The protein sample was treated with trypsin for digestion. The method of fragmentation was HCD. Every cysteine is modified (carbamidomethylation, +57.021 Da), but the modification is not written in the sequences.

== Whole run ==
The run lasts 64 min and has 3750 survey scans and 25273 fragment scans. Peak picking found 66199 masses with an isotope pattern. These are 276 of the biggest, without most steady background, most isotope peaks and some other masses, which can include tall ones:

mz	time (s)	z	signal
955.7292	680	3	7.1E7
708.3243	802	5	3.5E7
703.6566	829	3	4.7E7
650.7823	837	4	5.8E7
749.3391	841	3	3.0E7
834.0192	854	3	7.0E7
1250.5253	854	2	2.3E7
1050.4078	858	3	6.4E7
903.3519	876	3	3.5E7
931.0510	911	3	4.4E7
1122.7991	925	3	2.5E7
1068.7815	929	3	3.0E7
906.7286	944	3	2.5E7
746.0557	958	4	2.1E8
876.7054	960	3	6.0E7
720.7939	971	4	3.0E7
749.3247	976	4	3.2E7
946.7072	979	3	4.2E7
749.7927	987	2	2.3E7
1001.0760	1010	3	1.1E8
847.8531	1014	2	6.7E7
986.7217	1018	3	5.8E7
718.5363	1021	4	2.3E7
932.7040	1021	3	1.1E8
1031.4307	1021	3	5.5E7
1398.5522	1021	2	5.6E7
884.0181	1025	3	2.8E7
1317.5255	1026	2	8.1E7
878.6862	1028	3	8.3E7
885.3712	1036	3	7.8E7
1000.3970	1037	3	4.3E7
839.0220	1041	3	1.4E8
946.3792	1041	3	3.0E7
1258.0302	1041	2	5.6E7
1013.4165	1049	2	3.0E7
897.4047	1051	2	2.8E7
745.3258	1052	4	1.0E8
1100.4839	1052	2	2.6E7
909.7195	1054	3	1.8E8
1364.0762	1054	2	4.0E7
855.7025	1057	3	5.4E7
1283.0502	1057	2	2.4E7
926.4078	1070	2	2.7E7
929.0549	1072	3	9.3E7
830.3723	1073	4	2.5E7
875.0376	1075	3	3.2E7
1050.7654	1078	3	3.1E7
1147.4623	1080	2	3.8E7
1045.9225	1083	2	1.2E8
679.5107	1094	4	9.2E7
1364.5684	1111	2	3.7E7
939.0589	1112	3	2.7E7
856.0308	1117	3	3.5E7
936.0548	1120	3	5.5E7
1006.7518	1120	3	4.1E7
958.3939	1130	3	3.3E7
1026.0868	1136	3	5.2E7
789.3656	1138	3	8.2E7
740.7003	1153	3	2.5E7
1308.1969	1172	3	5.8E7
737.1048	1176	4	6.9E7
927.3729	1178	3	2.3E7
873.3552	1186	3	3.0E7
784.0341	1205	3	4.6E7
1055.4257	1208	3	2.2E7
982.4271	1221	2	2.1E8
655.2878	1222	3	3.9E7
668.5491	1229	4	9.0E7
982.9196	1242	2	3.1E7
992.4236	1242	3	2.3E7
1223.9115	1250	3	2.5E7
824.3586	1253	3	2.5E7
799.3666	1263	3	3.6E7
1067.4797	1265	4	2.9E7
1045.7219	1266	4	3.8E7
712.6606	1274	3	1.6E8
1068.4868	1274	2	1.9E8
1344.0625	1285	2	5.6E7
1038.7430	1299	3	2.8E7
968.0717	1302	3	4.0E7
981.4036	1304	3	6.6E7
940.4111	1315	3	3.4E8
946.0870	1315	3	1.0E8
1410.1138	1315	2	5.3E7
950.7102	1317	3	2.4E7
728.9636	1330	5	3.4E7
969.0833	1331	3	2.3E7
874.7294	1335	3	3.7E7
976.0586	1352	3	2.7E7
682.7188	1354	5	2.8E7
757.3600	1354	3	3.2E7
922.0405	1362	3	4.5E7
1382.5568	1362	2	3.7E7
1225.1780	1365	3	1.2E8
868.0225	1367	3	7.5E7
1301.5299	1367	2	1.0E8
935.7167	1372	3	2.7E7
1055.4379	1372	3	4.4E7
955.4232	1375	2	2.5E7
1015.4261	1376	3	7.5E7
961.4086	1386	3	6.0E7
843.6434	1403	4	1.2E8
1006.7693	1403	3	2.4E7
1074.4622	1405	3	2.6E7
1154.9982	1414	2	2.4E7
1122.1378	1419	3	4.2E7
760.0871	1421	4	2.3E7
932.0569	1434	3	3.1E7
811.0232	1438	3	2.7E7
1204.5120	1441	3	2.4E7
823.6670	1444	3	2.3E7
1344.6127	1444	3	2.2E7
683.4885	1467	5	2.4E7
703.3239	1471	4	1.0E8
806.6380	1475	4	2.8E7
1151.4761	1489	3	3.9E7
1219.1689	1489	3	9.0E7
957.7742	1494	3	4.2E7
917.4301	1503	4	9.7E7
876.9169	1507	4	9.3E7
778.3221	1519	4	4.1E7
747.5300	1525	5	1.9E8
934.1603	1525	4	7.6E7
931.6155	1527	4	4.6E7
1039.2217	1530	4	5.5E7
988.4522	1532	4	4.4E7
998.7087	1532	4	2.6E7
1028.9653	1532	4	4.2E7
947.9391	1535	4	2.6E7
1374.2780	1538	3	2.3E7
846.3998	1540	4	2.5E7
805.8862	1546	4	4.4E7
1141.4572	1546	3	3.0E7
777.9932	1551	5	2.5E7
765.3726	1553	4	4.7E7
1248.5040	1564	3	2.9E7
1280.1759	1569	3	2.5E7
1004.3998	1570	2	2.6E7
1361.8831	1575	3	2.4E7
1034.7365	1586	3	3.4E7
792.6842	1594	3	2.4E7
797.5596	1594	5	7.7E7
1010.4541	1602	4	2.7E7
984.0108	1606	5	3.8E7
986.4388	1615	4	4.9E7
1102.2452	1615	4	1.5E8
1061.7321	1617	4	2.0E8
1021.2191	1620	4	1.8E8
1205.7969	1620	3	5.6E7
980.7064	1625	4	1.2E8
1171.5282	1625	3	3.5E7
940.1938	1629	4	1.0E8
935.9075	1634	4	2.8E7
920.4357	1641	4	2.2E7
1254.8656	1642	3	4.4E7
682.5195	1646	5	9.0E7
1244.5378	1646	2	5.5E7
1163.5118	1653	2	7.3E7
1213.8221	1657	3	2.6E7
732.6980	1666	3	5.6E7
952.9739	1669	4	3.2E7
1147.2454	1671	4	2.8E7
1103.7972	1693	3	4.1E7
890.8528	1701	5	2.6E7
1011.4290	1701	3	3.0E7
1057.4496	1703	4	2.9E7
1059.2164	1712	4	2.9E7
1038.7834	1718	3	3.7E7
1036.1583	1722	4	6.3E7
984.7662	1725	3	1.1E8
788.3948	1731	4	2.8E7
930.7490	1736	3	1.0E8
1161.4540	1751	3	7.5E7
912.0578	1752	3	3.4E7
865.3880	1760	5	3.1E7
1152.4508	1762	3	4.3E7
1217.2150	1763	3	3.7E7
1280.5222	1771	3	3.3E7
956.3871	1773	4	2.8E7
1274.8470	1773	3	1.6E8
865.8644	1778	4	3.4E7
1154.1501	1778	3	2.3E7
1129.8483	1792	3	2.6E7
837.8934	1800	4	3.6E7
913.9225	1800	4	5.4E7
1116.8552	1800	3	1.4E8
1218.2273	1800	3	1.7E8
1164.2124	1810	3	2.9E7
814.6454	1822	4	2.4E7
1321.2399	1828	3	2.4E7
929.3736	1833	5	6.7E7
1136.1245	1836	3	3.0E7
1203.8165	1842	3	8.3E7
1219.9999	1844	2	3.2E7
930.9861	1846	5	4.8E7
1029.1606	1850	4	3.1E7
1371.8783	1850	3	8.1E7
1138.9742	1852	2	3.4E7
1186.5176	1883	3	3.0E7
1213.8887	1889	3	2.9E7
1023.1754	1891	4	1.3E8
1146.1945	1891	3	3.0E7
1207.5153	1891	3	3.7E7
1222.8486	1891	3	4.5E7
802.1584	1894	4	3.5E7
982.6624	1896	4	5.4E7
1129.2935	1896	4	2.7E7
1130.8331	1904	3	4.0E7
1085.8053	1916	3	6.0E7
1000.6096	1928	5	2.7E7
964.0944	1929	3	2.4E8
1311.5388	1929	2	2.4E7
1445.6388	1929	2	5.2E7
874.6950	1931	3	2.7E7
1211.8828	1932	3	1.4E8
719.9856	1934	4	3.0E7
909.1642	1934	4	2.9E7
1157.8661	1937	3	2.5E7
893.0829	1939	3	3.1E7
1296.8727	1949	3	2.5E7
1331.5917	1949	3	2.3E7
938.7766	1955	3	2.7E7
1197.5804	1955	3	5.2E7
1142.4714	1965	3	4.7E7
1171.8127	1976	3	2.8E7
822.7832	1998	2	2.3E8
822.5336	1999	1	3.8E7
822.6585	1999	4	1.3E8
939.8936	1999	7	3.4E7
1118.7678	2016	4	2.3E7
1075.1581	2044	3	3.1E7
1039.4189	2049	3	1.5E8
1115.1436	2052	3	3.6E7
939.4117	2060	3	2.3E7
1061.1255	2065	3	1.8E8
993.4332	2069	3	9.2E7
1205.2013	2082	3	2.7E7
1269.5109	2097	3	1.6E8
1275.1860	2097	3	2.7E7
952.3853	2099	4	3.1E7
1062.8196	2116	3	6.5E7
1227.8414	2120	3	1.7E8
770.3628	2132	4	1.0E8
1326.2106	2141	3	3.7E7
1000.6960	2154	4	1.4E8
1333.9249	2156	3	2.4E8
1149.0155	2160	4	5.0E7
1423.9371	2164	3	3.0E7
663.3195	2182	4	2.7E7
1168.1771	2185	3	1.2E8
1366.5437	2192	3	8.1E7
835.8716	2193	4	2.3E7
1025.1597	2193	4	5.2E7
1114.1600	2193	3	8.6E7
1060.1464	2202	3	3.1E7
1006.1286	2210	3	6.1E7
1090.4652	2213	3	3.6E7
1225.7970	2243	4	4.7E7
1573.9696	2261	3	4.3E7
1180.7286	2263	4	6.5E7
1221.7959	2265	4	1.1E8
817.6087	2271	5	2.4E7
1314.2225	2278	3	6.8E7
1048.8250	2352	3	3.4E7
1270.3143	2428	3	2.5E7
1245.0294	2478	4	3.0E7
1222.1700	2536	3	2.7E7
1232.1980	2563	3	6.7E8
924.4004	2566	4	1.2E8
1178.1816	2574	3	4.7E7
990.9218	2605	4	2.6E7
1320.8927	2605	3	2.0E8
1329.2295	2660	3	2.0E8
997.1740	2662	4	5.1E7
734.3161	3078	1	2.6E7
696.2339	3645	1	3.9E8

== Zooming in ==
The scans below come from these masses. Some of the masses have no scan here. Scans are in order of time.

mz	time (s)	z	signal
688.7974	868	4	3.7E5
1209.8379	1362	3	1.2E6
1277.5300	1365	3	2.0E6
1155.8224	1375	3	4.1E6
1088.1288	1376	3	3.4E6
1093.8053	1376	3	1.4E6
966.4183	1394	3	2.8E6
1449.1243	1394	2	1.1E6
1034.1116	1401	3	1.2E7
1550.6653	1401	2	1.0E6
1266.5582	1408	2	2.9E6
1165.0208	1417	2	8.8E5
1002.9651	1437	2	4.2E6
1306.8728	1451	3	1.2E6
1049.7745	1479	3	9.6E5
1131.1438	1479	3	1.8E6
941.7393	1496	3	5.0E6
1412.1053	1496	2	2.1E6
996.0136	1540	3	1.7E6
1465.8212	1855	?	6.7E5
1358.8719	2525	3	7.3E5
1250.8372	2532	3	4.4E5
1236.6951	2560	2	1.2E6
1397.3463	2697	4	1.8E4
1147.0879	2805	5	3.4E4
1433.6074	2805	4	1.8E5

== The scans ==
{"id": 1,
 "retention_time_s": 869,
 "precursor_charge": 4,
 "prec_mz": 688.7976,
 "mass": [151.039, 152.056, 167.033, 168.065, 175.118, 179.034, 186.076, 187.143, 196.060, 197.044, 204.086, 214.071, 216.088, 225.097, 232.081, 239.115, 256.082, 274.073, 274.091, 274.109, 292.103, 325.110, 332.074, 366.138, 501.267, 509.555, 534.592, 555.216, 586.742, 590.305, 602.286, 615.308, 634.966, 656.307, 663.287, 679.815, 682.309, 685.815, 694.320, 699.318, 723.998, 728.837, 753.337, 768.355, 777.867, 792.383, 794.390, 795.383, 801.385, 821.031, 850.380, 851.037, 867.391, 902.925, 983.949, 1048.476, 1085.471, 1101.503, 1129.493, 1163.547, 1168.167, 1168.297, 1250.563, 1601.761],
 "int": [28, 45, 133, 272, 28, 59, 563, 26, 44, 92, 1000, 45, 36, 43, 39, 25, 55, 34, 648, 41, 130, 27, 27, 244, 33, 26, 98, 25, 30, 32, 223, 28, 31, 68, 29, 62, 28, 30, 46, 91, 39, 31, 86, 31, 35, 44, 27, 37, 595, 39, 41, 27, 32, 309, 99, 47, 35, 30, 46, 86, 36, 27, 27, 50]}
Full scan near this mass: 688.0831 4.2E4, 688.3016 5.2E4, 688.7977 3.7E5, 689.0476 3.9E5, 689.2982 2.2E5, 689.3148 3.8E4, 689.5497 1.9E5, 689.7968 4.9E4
Peak identities: 501.27 y4; 615.31 y5; 867.39 y7; 1163.55 y10; 1250.56 y11; 694.32 y12++; 1101.50 b10; 850.38 y7-NH3; 1048.48 y9-H2O; 685.82 y12-NH3++; 187.14 a2; 168.07 HexNAc-2H2O; 186.08 HexNAc-H2O; 204.09 HexNAc; 274.09 NeuAc-H2O; 292.10 NeuAc; 366.14 HexHexNAc; 534.59 Y0+++; 602.29 Y1+++; 801.39 Y0++; 902.93 Y1++; 1601.76 Y0; 225.10 internal HS; 239.12 internal TH; 663.29 internal PQAHDN
Peptide call: ITHSPQAHDNPQEK with O-linked sugar of composition HexNAc2Hex1NeuAc2 (+1150.402 Da); the site is not settled (confidence 90%)

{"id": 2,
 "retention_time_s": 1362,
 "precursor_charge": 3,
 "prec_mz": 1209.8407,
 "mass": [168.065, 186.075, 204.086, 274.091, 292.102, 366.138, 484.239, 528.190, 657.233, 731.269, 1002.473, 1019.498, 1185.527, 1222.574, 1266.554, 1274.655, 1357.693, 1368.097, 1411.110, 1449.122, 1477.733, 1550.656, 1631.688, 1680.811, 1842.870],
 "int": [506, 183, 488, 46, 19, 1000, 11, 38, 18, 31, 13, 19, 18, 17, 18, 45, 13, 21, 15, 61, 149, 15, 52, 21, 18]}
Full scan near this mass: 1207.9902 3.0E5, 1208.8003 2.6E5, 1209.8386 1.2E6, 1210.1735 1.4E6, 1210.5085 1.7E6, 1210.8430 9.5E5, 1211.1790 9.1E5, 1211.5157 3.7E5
Peak identities: nothing assigned
Peptide call: unknown

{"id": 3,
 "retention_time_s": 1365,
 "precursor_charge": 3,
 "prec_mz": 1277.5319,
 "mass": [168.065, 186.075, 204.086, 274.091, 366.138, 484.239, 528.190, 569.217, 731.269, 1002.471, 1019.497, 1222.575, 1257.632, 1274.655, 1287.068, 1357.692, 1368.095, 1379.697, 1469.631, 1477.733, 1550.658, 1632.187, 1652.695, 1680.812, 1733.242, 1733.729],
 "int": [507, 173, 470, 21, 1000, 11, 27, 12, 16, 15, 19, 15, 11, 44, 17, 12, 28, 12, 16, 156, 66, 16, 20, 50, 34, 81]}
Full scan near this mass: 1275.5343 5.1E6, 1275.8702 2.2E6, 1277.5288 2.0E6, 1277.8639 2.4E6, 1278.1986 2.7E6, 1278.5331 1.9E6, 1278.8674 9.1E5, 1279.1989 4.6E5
Peak identities: nothing assigned
Peptide call: not identified

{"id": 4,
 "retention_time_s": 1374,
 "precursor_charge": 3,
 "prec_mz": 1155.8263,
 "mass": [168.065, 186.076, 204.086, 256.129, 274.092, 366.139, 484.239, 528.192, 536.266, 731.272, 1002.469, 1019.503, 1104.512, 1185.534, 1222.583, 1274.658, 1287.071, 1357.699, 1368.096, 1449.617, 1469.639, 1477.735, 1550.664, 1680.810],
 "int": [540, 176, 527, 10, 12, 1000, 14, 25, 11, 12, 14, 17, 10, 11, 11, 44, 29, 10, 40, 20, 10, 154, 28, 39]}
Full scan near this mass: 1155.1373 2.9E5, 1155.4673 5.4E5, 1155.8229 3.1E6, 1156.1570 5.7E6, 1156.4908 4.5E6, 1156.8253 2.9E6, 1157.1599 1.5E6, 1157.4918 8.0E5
Peak identities: nothing assigned
Peptide call: unknown

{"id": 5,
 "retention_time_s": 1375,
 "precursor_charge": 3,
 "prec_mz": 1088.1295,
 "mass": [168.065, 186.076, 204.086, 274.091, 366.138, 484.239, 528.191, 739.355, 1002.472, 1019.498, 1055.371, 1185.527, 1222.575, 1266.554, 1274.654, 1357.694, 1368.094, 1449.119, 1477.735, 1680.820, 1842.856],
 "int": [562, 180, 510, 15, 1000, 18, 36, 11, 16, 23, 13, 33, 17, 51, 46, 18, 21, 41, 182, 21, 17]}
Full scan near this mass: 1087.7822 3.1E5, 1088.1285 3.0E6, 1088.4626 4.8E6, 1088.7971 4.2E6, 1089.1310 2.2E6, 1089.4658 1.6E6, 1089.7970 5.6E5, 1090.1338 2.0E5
Peak identities: nothing assigned
Peptide call: not identified

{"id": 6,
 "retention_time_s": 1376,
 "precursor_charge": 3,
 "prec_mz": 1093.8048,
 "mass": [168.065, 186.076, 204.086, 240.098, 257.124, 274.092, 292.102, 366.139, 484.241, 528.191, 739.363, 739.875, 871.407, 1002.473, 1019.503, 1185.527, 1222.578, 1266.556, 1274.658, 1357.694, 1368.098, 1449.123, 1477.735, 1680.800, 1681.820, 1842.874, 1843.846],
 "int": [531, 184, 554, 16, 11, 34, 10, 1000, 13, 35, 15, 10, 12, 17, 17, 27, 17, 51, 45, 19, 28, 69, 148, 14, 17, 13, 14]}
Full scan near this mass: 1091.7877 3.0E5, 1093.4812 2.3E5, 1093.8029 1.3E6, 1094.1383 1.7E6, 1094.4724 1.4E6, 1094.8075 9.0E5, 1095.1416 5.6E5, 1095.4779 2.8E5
Peak identities: nothing assigned
Peptide call: not identified

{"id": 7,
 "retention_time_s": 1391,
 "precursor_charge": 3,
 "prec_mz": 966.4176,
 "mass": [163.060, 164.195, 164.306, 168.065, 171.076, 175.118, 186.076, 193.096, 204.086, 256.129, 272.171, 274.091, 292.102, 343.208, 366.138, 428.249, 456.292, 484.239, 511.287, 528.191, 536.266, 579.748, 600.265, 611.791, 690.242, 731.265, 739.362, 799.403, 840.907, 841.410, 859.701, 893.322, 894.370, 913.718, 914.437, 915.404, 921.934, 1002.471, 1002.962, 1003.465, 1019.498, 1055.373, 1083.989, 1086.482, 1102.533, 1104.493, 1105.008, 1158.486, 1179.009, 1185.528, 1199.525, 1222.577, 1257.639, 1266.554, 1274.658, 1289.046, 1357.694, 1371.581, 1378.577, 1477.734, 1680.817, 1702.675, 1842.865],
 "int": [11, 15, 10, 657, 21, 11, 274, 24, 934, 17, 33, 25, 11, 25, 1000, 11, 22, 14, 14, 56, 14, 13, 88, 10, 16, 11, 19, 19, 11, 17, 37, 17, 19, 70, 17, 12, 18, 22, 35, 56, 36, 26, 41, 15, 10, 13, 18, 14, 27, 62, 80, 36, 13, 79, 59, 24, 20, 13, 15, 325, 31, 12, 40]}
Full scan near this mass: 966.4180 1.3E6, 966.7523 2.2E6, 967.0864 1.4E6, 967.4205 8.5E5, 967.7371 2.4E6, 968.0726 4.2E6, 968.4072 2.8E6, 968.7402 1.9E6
Peak identities: 536.27 y5; 1019.50 y10; 511.29 b6; 1002.47 y10-NH3; 168.07 HexNAc-2H2O; 186.08 HexNAc-H2O; 204.09 HexNAc; 366.14 HexHexNAc; 528.19 Hex2HexNAc; 739.36 Y1++; 840.91 Y2++; 921.93 Y3++; 1002.96 Y4++; 1083.99 Y5++; 1274.66 Y0; 1477.73 Y1; 1680.82 Y2; 1842.87 Y3; 256.13 internal PSA; 484.24 internal PSALD; 841.41 Y2++ iso1; 1003.47 Y4++ iso1
Peptide call: AAIPSALDTNSSK carrying about 1623 Da of N-glycan of unsettled composition (confidence 90%)

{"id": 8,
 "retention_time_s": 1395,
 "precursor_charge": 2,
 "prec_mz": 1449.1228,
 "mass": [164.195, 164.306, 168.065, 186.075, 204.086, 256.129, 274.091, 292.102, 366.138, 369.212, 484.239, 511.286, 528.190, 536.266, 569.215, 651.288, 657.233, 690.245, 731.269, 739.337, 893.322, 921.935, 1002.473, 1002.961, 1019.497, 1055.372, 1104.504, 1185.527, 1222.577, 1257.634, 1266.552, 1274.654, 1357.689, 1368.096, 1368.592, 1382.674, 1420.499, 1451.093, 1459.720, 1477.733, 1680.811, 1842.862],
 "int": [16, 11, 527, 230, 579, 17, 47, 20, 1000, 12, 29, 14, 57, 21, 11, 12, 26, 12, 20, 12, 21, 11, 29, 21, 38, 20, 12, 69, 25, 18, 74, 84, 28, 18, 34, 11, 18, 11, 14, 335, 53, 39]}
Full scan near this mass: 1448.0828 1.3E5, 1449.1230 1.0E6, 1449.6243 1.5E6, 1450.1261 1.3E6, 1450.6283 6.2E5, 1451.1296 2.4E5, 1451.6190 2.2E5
Peak identities: 536.27 y5; 651.29 y6; 1019.50 y10; 511.29 b6; 1002.47 y10-NH3; 168.07 HexNAc-2H2O; 186.08 HexNAc-H2O; 204.09 HexNAc; 366.14 HexHexNAc; 528.19 Hex2HexNAc; 921.94 Y3++; 1002.96 Y4++; 1274.65 Y0; 1477.73 Y1; 1680.81 Y2; 1842.86 Y3; 256.13 internal PSA; 369.21 internal AIPS; 484.24 internal PSALD
Peptide call: AAIPSALDTNSSK plus an N-glycan near 1623 Da; its composition is open (confidence 90%)

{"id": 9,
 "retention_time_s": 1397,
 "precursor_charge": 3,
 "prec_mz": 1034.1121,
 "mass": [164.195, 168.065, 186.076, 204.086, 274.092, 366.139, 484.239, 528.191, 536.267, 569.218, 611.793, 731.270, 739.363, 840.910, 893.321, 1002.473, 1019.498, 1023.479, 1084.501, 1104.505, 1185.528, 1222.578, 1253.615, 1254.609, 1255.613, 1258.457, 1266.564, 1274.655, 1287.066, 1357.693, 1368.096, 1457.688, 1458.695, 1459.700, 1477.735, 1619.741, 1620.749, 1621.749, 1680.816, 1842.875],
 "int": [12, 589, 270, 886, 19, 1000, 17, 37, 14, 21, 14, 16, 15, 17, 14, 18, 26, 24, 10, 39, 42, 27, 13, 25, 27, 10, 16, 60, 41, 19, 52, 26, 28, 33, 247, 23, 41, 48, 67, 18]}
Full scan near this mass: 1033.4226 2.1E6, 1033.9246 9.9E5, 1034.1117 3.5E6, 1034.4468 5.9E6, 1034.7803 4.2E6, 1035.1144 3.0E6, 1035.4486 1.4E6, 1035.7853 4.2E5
Peak identities: nothing assigned
Peptide call: no reliable match

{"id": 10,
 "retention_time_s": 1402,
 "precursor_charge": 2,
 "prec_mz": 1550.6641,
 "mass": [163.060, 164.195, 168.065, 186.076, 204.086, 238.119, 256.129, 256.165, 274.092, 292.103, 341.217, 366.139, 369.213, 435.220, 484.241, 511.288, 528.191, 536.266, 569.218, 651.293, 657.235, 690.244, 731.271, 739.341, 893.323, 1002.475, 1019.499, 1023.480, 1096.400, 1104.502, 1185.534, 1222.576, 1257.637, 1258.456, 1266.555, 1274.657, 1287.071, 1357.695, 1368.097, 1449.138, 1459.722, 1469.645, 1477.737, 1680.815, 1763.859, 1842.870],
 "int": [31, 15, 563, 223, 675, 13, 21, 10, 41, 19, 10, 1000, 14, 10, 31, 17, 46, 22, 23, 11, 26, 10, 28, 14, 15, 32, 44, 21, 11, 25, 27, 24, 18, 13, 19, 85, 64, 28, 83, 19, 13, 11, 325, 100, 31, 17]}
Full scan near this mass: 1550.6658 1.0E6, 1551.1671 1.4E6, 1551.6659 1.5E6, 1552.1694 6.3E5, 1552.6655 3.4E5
Peak identities: 435.22 y4; 536.27 y5; 651.29 y6; 1019.50 y10; 256.17 b3; 511.29 b6; 1002.48 y10-NH3; 168.07 HexNAc-2H2O; 186.08 HexNAc-H2O; 204.09 HexNAc; 366.14 HexHexNAc; 528.19 Hex2HexNAc; 1274.66 Y0; 1477.74 Y1; 1680.82 Y2; 1842.87 Y3; 238.12 internal PSA-H2O; 256.13 internal PSA; 369.21 internal AIPS; 484.24 internal PSALD
Peptide call: AAIPSALDTNSSK carrying about 1826 Da of N-glycan of unsettled composition (confidence 90%)

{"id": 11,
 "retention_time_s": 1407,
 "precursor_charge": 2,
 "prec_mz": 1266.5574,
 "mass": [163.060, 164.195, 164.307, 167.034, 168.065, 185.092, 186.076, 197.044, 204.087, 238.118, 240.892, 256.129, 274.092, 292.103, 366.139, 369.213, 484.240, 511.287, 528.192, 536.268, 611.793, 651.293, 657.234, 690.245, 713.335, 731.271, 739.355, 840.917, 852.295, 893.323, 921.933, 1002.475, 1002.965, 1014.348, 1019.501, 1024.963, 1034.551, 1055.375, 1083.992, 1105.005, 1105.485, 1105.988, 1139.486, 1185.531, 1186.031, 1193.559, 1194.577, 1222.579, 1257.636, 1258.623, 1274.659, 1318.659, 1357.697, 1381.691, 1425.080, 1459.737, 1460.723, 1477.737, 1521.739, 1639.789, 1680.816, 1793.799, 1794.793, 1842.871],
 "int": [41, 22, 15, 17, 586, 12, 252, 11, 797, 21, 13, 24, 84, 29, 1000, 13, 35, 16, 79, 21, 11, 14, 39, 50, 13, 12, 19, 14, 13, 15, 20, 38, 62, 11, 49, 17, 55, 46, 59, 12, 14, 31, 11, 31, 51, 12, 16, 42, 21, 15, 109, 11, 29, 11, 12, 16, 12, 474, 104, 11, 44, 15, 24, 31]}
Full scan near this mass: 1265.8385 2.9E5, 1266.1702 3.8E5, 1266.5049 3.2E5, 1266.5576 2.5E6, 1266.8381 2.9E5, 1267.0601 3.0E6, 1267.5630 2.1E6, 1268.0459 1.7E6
Peak identities: 536.27 y5; 651.29 y6; 1019.50 y10; 511.29 b6; 1002.48 y10-NH3; 168.07 HexNAc-2H2O; 186.08 HexNAc-H2O; 204.09 HexNAc; 366.14 HexHexNAc; 528.19 Hex2HexNAc; 840.92 Y2++; 921.93 Y3++; 1002.97 Y4++; 1083.99 Y5++; 1274.66 Y0; 1477.74 Y1; 1680.82 Y2; 1842.87 Y3; 185.09 internal PS; 238.12 internal PSA-H2O; 256.13 internal PSA; 369.21 internal AIPS; 484.24 internal PSALD
Peptide call: AAIPSALDTNSSK plus an N-glycan near 1257 Da; its composition is open (confidence 90%)

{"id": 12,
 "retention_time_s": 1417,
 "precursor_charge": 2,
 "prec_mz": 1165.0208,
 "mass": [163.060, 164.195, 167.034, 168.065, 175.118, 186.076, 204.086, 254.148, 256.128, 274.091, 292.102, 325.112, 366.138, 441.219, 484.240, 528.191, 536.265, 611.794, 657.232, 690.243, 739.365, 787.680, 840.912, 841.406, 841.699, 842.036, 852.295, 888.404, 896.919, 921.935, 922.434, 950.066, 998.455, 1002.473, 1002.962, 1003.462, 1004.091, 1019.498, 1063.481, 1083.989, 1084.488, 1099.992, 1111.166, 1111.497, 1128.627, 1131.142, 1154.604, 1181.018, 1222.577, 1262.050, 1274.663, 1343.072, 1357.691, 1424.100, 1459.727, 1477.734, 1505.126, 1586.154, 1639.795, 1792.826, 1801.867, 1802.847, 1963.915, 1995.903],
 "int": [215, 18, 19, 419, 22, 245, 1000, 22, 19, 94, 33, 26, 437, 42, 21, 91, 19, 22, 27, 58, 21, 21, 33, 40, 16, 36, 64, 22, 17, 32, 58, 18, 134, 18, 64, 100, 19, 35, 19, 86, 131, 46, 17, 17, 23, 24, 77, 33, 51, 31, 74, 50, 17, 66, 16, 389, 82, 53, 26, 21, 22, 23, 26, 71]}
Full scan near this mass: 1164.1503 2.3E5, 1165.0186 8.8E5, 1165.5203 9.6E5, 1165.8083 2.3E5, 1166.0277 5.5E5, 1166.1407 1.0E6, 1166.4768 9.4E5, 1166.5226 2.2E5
Peak identities: 536.27 y5; 922.43 y9; 1019.50 y10; 1002.47 y10-NH3; 168.07 HexNAc-2H2O; 186.08 HexNAc-H2O; 204.09 HexNAc; 366.14 HexHexNAc; 528.19 Hex2HexNAc; 739.37 Y1++; 840.91 Y2++; 921.94 Y3++; 1002.96 Y4++; 1083.99 Y5++; 1274.66 Y0; 1477.73 Y1; 256.13 internal PSA; 484.24 internal PSALD; 841.41 Y2++ iso1; 1003.46 Y4++ iso1; 1084.49 Y5++ iso1
Peptide call: AAIPSALDTNSSK carrying about 1054 Da of N-glycan of unsettled composition (confidence 90%)

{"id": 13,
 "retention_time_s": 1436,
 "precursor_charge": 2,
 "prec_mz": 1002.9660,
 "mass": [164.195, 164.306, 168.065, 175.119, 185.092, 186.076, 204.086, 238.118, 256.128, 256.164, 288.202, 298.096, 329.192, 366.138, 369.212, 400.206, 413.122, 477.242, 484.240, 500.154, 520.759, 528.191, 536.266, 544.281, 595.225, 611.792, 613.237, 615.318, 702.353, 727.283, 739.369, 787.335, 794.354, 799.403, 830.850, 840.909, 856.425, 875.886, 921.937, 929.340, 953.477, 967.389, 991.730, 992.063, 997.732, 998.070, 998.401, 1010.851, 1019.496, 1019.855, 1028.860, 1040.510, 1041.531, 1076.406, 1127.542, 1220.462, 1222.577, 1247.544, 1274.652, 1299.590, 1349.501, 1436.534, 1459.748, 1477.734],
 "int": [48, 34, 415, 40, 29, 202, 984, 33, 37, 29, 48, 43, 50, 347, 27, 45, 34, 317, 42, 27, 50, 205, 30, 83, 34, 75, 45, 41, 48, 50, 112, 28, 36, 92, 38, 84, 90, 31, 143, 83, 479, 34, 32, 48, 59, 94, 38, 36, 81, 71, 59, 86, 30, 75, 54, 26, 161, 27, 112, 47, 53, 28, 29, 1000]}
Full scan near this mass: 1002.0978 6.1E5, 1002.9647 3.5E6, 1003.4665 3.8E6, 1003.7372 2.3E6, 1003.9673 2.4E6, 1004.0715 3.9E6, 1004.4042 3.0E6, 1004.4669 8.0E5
Peak identities: 536.27 y5; 1019.50 y10; 256.16 b3; 1041.53 b11; 168.07 HexNAc-2H2O; 186.08 HexNAc-H2O; 204.09 HexNAc; 366.14 HexHexNAc; 528.19 Hex2HexNAc; 739.37 Y1++; 840.91 Y2++; 921.94 Y3++; 1274.65 Y0; 1477.73 Y1; 185.09 internal PS; 238.12 internal PSA-H2O; 256.13 internal PSA; 369.21 internal AIPS; 484.24 internal PSALD
Peptide call: AAIPSALDTN[+730.2644]SSK (confidence 90%)

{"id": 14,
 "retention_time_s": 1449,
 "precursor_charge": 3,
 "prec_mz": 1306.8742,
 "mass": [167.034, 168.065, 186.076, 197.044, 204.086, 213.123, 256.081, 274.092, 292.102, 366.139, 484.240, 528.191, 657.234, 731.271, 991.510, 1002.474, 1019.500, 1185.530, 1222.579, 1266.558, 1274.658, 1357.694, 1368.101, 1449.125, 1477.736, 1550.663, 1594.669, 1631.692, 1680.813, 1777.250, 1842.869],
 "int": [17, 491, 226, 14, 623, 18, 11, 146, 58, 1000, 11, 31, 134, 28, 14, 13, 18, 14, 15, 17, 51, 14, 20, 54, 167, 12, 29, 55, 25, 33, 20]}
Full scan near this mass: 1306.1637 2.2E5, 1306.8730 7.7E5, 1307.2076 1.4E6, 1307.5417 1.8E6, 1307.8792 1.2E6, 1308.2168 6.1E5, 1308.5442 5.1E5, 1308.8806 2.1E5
Peak identities: nothing assigned
Peptide call: unidentified

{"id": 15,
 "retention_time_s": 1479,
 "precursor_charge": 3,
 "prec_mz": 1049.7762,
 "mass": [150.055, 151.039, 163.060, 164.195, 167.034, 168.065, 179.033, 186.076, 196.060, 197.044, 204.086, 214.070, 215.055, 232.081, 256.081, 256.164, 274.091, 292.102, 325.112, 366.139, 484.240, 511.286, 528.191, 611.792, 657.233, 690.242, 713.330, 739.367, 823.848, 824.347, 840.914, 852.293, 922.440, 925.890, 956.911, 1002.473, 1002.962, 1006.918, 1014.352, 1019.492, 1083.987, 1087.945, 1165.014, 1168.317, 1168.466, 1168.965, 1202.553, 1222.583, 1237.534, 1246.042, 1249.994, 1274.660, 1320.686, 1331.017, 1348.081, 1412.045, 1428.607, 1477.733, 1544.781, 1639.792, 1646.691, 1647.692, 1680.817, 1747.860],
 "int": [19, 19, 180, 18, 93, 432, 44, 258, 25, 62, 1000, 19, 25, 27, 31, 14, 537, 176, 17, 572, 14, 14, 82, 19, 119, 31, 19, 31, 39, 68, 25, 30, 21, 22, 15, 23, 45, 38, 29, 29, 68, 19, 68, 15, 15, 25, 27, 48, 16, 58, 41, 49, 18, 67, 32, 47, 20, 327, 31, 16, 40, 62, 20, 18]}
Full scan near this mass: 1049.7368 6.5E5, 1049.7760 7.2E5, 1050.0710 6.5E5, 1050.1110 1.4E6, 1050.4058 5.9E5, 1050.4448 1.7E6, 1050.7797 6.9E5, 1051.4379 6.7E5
Peak identities: 922.44 y9; 1019.49 y10; 256.16 b3; 511.29 b6; 1002.47 y10-NH3; 168.07 HexNAc-2H2O; 186.08 HexNAc-H2O; 204.09 HexNAc; 274.09 NeuAc-H2O; 292.10 NeuAc; 366.14 HexHexNAc; 528.19 Hex2HexNAc; 657.23 HexHexNAcNeuAc; 739.37 Y1++; 840.91 Y2++; 1002.96 Y4++; 1083.99 Y5++; 1274.66 Y0; 1477.73 Y1; 1680.82 Y2; 484.24 internal PSALD
Peptide call: AAIPSALDTN[+1872.6505]SSK (confidence 90%)

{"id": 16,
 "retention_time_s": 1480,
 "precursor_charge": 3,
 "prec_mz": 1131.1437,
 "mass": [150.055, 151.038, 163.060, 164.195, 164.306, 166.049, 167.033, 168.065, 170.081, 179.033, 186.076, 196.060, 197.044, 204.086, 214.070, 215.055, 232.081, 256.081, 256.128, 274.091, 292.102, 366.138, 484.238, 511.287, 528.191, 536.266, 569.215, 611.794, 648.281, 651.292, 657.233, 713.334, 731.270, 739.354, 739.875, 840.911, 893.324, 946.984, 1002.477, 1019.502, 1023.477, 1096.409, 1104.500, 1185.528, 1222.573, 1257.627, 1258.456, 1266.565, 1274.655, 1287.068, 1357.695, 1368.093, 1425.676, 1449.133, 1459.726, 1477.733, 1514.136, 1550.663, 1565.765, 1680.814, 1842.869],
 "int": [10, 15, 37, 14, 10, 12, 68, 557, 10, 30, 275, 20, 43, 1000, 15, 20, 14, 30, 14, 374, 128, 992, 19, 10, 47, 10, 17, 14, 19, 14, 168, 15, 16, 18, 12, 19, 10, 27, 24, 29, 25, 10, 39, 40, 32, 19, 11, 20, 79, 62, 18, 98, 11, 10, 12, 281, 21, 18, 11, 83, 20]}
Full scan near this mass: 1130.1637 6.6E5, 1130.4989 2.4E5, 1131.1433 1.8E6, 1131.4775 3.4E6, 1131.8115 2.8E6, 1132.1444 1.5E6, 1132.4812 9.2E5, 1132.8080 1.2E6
Peak identities: 536.27 y5; 651.29 y6; 1019.50 y10; 511.29 b6; 1002.48 y10-NH3; 168.07 HexNAc-2H2O; 186.08 HexNAc-H2O; 204.09 HexNAc; 274.09 NeuAc-H2O; 292.10 NeuAc; 366.14 HexHexNAc; 528.19 Hex2HexNAc; 657.23 HexHexNAcNeuAc; 840.91 Y2++; 1274.66 Y0; 1477.73 Y1; 1680.81 Y2; 1842.87 Y3; 256.13 internal PSA; 484.24 internal PSALD
Peptide call: AAIPSALDTN[+2116.7564]SSK (confidence 90%)

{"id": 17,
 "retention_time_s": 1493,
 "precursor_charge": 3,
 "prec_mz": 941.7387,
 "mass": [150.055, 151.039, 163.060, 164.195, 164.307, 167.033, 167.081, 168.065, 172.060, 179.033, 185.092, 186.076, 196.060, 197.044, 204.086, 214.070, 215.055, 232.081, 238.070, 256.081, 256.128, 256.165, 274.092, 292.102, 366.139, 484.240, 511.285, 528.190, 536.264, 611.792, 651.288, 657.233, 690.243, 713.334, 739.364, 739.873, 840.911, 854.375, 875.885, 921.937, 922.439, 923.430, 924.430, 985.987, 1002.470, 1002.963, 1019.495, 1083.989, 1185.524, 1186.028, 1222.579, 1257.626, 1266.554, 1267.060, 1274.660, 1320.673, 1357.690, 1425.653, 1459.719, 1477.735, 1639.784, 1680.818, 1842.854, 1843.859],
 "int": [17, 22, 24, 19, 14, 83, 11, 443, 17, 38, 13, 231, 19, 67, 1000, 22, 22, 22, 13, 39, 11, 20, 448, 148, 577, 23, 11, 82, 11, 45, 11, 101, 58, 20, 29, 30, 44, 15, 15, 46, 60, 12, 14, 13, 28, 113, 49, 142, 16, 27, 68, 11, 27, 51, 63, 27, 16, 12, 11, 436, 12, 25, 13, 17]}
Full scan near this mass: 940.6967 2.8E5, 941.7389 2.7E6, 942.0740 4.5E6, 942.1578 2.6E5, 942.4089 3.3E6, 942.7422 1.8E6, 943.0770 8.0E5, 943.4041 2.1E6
Peak identities: 536.26 y5; 651.29 y6; 922.44 y9; 1019.50 y10; 256.17 b3; 511.29 b6; 1002.47 y10-NH3; 168.07 HexNAc-2H2O; 186.08 HexNAc-H2O; 204.09 HexNAc; 274.09 NeuAc-H2O; 292.10 NeuAc; 366.14 HexHexNAc; 528.19 Hex2HexNAc; 657.23 HexHexNAcNeuAc; 739.36 Y1++; 840.91 Y2++; 921.94 Y3++; 1002.96 Y4++; 1083.99 Y5++; 1274.66 Y0; 1477.74 Y1; 1680.82 Y2; 1842.85 Y3; 167.08 internal PS-H2O; 185.09 internal PS; 256.13 internal PSA; 484.24 internal PSALD; 1843.86 Y3 iso1
Peptide call: AAIPSALDTN[+1548.5448]SSK (confidence 90%)

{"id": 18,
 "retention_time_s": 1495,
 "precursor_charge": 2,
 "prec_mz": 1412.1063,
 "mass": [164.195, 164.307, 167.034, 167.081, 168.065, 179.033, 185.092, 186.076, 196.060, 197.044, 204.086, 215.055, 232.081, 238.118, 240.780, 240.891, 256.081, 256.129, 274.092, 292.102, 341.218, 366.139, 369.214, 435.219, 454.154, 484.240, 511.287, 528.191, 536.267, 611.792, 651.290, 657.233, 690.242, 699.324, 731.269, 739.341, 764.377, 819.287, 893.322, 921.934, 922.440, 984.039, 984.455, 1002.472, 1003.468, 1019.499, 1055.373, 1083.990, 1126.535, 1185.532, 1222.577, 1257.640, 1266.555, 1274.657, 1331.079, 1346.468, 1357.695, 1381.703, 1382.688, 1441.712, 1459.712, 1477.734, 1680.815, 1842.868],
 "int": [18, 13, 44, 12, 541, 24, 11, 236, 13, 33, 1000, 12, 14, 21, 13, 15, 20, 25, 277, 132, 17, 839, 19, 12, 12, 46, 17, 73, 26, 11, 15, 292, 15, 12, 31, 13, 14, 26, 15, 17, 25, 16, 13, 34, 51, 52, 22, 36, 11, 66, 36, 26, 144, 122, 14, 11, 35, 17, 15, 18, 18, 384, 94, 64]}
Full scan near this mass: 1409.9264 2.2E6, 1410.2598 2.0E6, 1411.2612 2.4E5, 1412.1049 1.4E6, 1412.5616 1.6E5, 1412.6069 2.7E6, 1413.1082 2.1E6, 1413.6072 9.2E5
Peak identities: 435.22 y4; 536.27 y5; 651.29 y6; 764.38 y7; 922.44 y9; 1019.50 y10; 511.29 b6; 1002.47 y10-NH3; 168.07 HexNAc-2H2O; 186.08 HexNAc-H2O; 204.09 HexNAc; 274.09 NeuAc-H2O; 292.10 NeuAc; 366.14 HexHexNAc; 528.19 Hex2HexNAc; 657.23 HexHexNAcNeuAc; 921.93 Y3++; 1083.99 Y5++; 1274.66 Y0; 1477.73 Y1; 1680.82 Y2; 1842.87 Y3; 167.08 internal PS-H2O; 185.09 internal PS; 238.12 internal PSA-H2O; 256.13 internal PSA; 369.21 internal AIPS; 484.24 internal PSALD
Peptide call: AAIPSALDTN[+1548.5448]SSK (confidence 90%)

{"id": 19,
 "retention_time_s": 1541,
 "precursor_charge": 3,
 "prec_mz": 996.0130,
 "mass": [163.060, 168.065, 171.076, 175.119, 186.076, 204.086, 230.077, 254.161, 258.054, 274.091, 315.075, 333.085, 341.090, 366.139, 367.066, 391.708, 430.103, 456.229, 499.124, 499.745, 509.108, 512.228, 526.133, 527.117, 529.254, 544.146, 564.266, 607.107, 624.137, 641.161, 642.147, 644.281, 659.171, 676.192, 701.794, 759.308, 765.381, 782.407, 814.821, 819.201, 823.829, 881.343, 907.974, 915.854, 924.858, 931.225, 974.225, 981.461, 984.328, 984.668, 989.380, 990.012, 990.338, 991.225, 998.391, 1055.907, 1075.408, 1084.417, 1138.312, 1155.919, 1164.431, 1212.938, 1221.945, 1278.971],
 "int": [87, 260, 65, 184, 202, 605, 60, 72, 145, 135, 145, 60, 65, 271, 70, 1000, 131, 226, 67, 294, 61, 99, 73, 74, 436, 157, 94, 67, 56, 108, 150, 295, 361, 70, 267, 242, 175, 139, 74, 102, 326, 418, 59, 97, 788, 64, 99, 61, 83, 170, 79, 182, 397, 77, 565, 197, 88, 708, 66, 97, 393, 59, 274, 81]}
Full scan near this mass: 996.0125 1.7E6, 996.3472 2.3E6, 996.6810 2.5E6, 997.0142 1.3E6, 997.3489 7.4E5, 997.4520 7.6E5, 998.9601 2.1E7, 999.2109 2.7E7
Peak identities: 175.12 y1; 529.25 y4; 782.41 y6; 391.71 y6++; 456.23 y7++; 499.75 y8++; 564.27 y9++; 644.28 y10++; 701.79 y11++; 759.31 y12++; 823.83 y13++; 881.34 y14++; 924.86 y15++; 998.39 y16++; 1055.91 y17++; 1084.42 y18++; 1164.43 y19++; 1221.95 y20++; 1278.97 y21++; 258.05 b2; 315.08 b3; 430.10 b4; 544.15 b5; 659.17 b6; 819.20 b7; 1138.31 b10; 512.23 y4-NH3; 765.38 y6-NH3; 981.46 y8-NH3; 814.82 y13-H2O++; 915.85 y15-H2O++; 989.38 y16-H2O++; 1075.41 y18-H2O++; 1155.92 y19-NH3++; 1212.94 y20-H2O++; 526.13 b5-H2O; 527.12 b5-NH3; 641.16 b6-H2O; 642.15 b6-NH3; 974.23 b9-NH3; 990.01 p-H2O+++; 990.34 p-NH3+++; 230.08 internal DN; 254.16 internal PR; 333.09 internal DCG
Peptide call: CN[-17.0265]GDNDCGDFSDEDDCESEPRPPCR (confidence 75%)

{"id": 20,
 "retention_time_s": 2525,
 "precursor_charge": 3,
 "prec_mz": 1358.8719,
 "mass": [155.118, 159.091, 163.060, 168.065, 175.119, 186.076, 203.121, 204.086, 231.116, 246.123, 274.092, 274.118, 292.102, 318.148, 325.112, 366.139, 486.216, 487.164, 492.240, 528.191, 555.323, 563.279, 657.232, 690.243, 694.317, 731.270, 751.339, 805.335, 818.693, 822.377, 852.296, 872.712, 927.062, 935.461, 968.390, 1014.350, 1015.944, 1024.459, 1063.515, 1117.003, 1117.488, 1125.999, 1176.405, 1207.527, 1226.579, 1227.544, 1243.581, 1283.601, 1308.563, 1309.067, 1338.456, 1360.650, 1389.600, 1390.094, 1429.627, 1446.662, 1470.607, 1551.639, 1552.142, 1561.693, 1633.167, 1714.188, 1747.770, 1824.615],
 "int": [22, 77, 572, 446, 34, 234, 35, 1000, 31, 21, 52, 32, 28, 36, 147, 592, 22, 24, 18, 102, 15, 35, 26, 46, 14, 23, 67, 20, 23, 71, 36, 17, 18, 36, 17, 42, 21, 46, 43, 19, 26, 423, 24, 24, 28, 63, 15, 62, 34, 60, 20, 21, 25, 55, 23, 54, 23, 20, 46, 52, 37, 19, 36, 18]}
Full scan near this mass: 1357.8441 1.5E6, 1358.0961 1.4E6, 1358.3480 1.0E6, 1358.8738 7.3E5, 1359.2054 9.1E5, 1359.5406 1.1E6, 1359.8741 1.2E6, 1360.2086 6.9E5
Peak identities: 175.12 y1; 246.12 y4++; 1243.58 y11; 231.12 b2; 318.15 b3; 805.34 b6; 968.39 b7; 1429.63 b11; 486.22 b4-H2O; 203.12 a2; 168.07 HexNAc-2H2O; 186.08 HexNAc-H2O; 204.09 HexNAc; 366.14 HexHexNAc; 528.19 Hex2HexNAc; 818.69 Y2+++; 872.71 Y3+++; 1024.46 Y0++; 1126.00 Y1++; 1227.54 Y2++; 1308.56 Y3++; 1389.60 Y4++; 1470.61 Y5++; 274.12 internal SW; 159.09 imm W; 1309.07 Y3++ iso1; 1390.09 Y4++ iso1
Peptide call: VMSWWDYGYQIAGMANR with an N-glycan of about 2027 Da, composition not settled (confidence 90%)

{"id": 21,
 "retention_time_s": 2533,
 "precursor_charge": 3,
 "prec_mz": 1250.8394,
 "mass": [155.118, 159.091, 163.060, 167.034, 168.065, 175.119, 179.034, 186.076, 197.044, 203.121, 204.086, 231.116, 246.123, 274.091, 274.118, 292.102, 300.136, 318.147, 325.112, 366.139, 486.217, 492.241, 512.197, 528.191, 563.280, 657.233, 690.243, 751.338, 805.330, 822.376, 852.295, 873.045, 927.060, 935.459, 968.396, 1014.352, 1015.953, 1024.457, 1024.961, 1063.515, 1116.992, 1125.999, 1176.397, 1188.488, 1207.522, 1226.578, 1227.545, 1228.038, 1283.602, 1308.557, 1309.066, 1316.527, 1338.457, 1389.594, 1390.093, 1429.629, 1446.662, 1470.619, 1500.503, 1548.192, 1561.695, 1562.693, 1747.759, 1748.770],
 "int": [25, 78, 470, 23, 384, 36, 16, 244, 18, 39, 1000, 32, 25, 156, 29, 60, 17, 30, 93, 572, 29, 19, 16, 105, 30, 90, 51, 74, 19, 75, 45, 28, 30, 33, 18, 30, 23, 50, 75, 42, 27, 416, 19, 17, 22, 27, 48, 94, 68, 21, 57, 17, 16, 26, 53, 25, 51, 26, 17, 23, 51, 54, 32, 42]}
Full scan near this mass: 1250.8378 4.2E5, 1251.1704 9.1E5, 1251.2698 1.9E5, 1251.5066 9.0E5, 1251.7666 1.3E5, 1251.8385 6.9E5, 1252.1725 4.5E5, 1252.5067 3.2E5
Peak identities: 175.12 y1; 246.12 y4++; 231.12 b2; 318.15 b3; 805.33 b6; 968.40 b7; 1188.49 b9; 1316.53 b10; 1429.63 b11; 300.14 b3-H2O; 486.22 b4-H2O; 203.12 a2; 168.07 HexNAc-2H2O; 186.08 HexNAc-H2O; 204.09 HexNAc; 366.14 HexHexNAc; 528.19 Hex2HexNAc; 1024.46 Y0++; 1126.00 Y1++; 1227.55 Y2++; 1308.56 Y3++; 1389.59 Y4++; 1470.62 Y5++; 274.12 internal SW; 159.09 imm W; 1024.96 Y0++ iso1; 1228.04 Y2++ iso1; 1309.07 Y3++ iso1; 1390.09 Y4++ iso1
Peptide call: VMSWWDYGYQIAGMANR carrying about 1703 Da of N-glycan of unsettled composition (confidence 90%)

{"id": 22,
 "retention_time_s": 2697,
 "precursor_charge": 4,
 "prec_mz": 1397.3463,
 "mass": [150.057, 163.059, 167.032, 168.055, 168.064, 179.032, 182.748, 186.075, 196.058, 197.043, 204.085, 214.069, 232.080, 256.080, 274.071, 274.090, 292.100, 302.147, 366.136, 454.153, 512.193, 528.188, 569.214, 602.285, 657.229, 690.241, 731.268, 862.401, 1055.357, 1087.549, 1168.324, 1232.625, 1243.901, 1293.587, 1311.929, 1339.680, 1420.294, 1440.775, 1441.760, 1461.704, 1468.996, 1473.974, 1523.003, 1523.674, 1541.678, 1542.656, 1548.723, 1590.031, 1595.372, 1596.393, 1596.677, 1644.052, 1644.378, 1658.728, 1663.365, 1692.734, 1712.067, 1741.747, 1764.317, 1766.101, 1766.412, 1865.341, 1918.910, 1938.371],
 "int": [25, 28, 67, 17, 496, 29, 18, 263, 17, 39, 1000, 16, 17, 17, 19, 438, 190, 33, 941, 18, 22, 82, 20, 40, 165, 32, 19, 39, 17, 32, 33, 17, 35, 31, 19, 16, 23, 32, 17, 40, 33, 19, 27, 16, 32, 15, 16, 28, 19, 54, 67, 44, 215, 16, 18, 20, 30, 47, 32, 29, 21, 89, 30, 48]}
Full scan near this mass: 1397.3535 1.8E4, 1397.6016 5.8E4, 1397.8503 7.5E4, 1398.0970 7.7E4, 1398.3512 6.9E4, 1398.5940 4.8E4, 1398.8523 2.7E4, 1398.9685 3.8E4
Peak identities: 602.29 y5; 862.40 y7; 1087.55 y9; 1461.70 y12; 1548.72 y13; 1918.91 y17; 1232.63 y22++; 1339.68 y24++; 168.06 HexNAc-2H2O; 186.08 HexNAc-H2O; 204.09 HexNAc; 274.09 NeuAc-H2O; 292.10 NeuAc; 366.14 HexHexNAc; 512.19 HexHexNAcFuc; 528.19 Hex2HexNAc; 657.23 HexHexNAcNeuAc; 1243.90 Y1+++; 1865.34 Y1++; 1938.37 Y1+Fuc++
Peptide call: NCGVN[+2059.7349]CSGDVFTALIGEIASPNYPKPYPENSR (confidence 90%)

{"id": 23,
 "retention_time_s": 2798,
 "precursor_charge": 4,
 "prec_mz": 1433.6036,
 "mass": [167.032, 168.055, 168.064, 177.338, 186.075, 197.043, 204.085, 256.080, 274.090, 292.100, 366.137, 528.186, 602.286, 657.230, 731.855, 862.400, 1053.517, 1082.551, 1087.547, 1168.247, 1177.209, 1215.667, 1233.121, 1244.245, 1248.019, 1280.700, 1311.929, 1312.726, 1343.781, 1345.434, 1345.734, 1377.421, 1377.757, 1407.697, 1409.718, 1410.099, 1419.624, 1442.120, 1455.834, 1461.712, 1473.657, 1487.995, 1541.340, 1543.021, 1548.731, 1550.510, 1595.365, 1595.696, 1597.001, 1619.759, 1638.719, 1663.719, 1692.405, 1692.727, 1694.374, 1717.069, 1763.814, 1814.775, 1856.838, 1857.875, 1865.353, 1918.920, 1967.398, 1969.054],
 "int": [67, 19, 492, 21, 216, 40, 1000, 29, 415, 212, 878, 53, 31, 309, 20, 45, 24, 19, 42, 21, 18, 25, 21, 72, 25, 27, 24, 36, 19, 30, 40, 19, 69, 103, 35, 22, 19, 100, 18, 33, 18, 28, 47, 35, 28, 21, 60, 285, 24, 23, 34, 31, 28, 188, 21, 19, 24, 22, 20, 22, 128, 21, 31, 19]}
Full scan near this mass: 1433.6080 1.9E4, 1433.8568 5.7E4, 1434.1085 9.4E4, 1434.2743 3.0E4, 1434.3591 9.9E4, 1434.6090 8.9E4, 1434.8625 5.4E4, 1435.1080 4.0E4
Peak identities: 602.29 y5; 862.40 y7; 1087.55 y9; 1461.71 y12; 1548.73 y13; 1619.76 y14; 1918.92 y17; 168.06 HexNAc-2H2O; 186.08 HexNAc-H2O; 204.09 HexNAc; 274.09 NeuAc-H2O; 292.10 NeuAc; 366.14 HexHexNAc; 528.19 Hex2HexNAc; 657.23 HexHexNAcNeuAc; 1419.62 Y4+++; 1473.66 Y5+++; 1763.81 Y0++; 1865.35 Y1++
Peptide call: NCGVN[+2204.7724]CSGDVFTALIGEIASPNYPKPYPENSR (confidence 90%)

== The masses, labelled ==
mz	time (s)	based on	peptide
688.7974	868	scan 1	ITHSPQAHDNPQEK with O-linked sugar of composition HexNAc2Hex1NeuAc2 (+1150.402 Da); the site is not settled
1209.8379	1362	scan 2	not assigned
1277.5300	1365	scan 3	not assigned
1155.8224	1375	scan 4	not assigned
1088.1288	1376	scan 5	not assigned
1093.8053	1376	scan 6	not assigned
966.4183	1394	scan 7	AAIPSALDTNSSK plus an N-glycan near 1623 Da; its composition is open
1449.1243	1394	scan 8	AAIPSALDTNSSK carrying about 1623 Da of N-glycan of unsettled composition
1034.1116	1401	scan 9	not assigned
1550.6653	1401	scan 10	AAIPSALDTNSSK carrying about 1826 Da of N-glycan of unsettled composition
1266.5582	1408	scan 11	AAIPSALDTNSSK, glycosylated (about 1257 Da of glycan, composition uncertain)
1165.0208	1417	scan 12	AAIPSALDTNSSK with an N-glycan of about 1054 Da, composition not settled
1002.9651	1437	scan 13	AAIPSALDTN[+730.2644]SSK
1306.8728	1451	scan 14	not assigned
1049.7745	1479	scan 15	AAIPSALDTN[+1872.6505]SSK
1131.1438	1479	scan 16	AAIPSALDTN[+2116.7564]SSK
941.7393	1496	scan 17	AAIPSALDTN[+1548.5448]SSK
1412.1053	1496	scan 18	AAIPSALDTN[+1548.5448]SSK
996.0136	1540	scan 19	CN[-17.0265]GDNDCGDFSDEDDCESEPRPPCR (uncertain)
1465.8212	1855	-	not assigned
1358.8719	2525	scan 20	VMSWWDYGYQIAGMANR carrying about 2027 Da of N-glycan of unsettled composition
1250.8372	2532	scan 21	VMSWWDYGYQIAGMANR with an N-glycan of about 1703 Da, composition not settled
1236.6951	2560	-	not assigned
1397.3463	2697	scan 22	NCGVN[+2059.7349]CSGDVFTALIGEIASPNYPKPYPENSR
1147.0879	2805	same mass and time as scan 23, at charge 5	NCGVN[+2204.7724]CSGDVFTALIGEIASPNYPKPYPENSR
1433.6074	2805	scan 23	NCGVN[+2204.7724]CSGDVFTALIGEIASPNYPKPYPENSR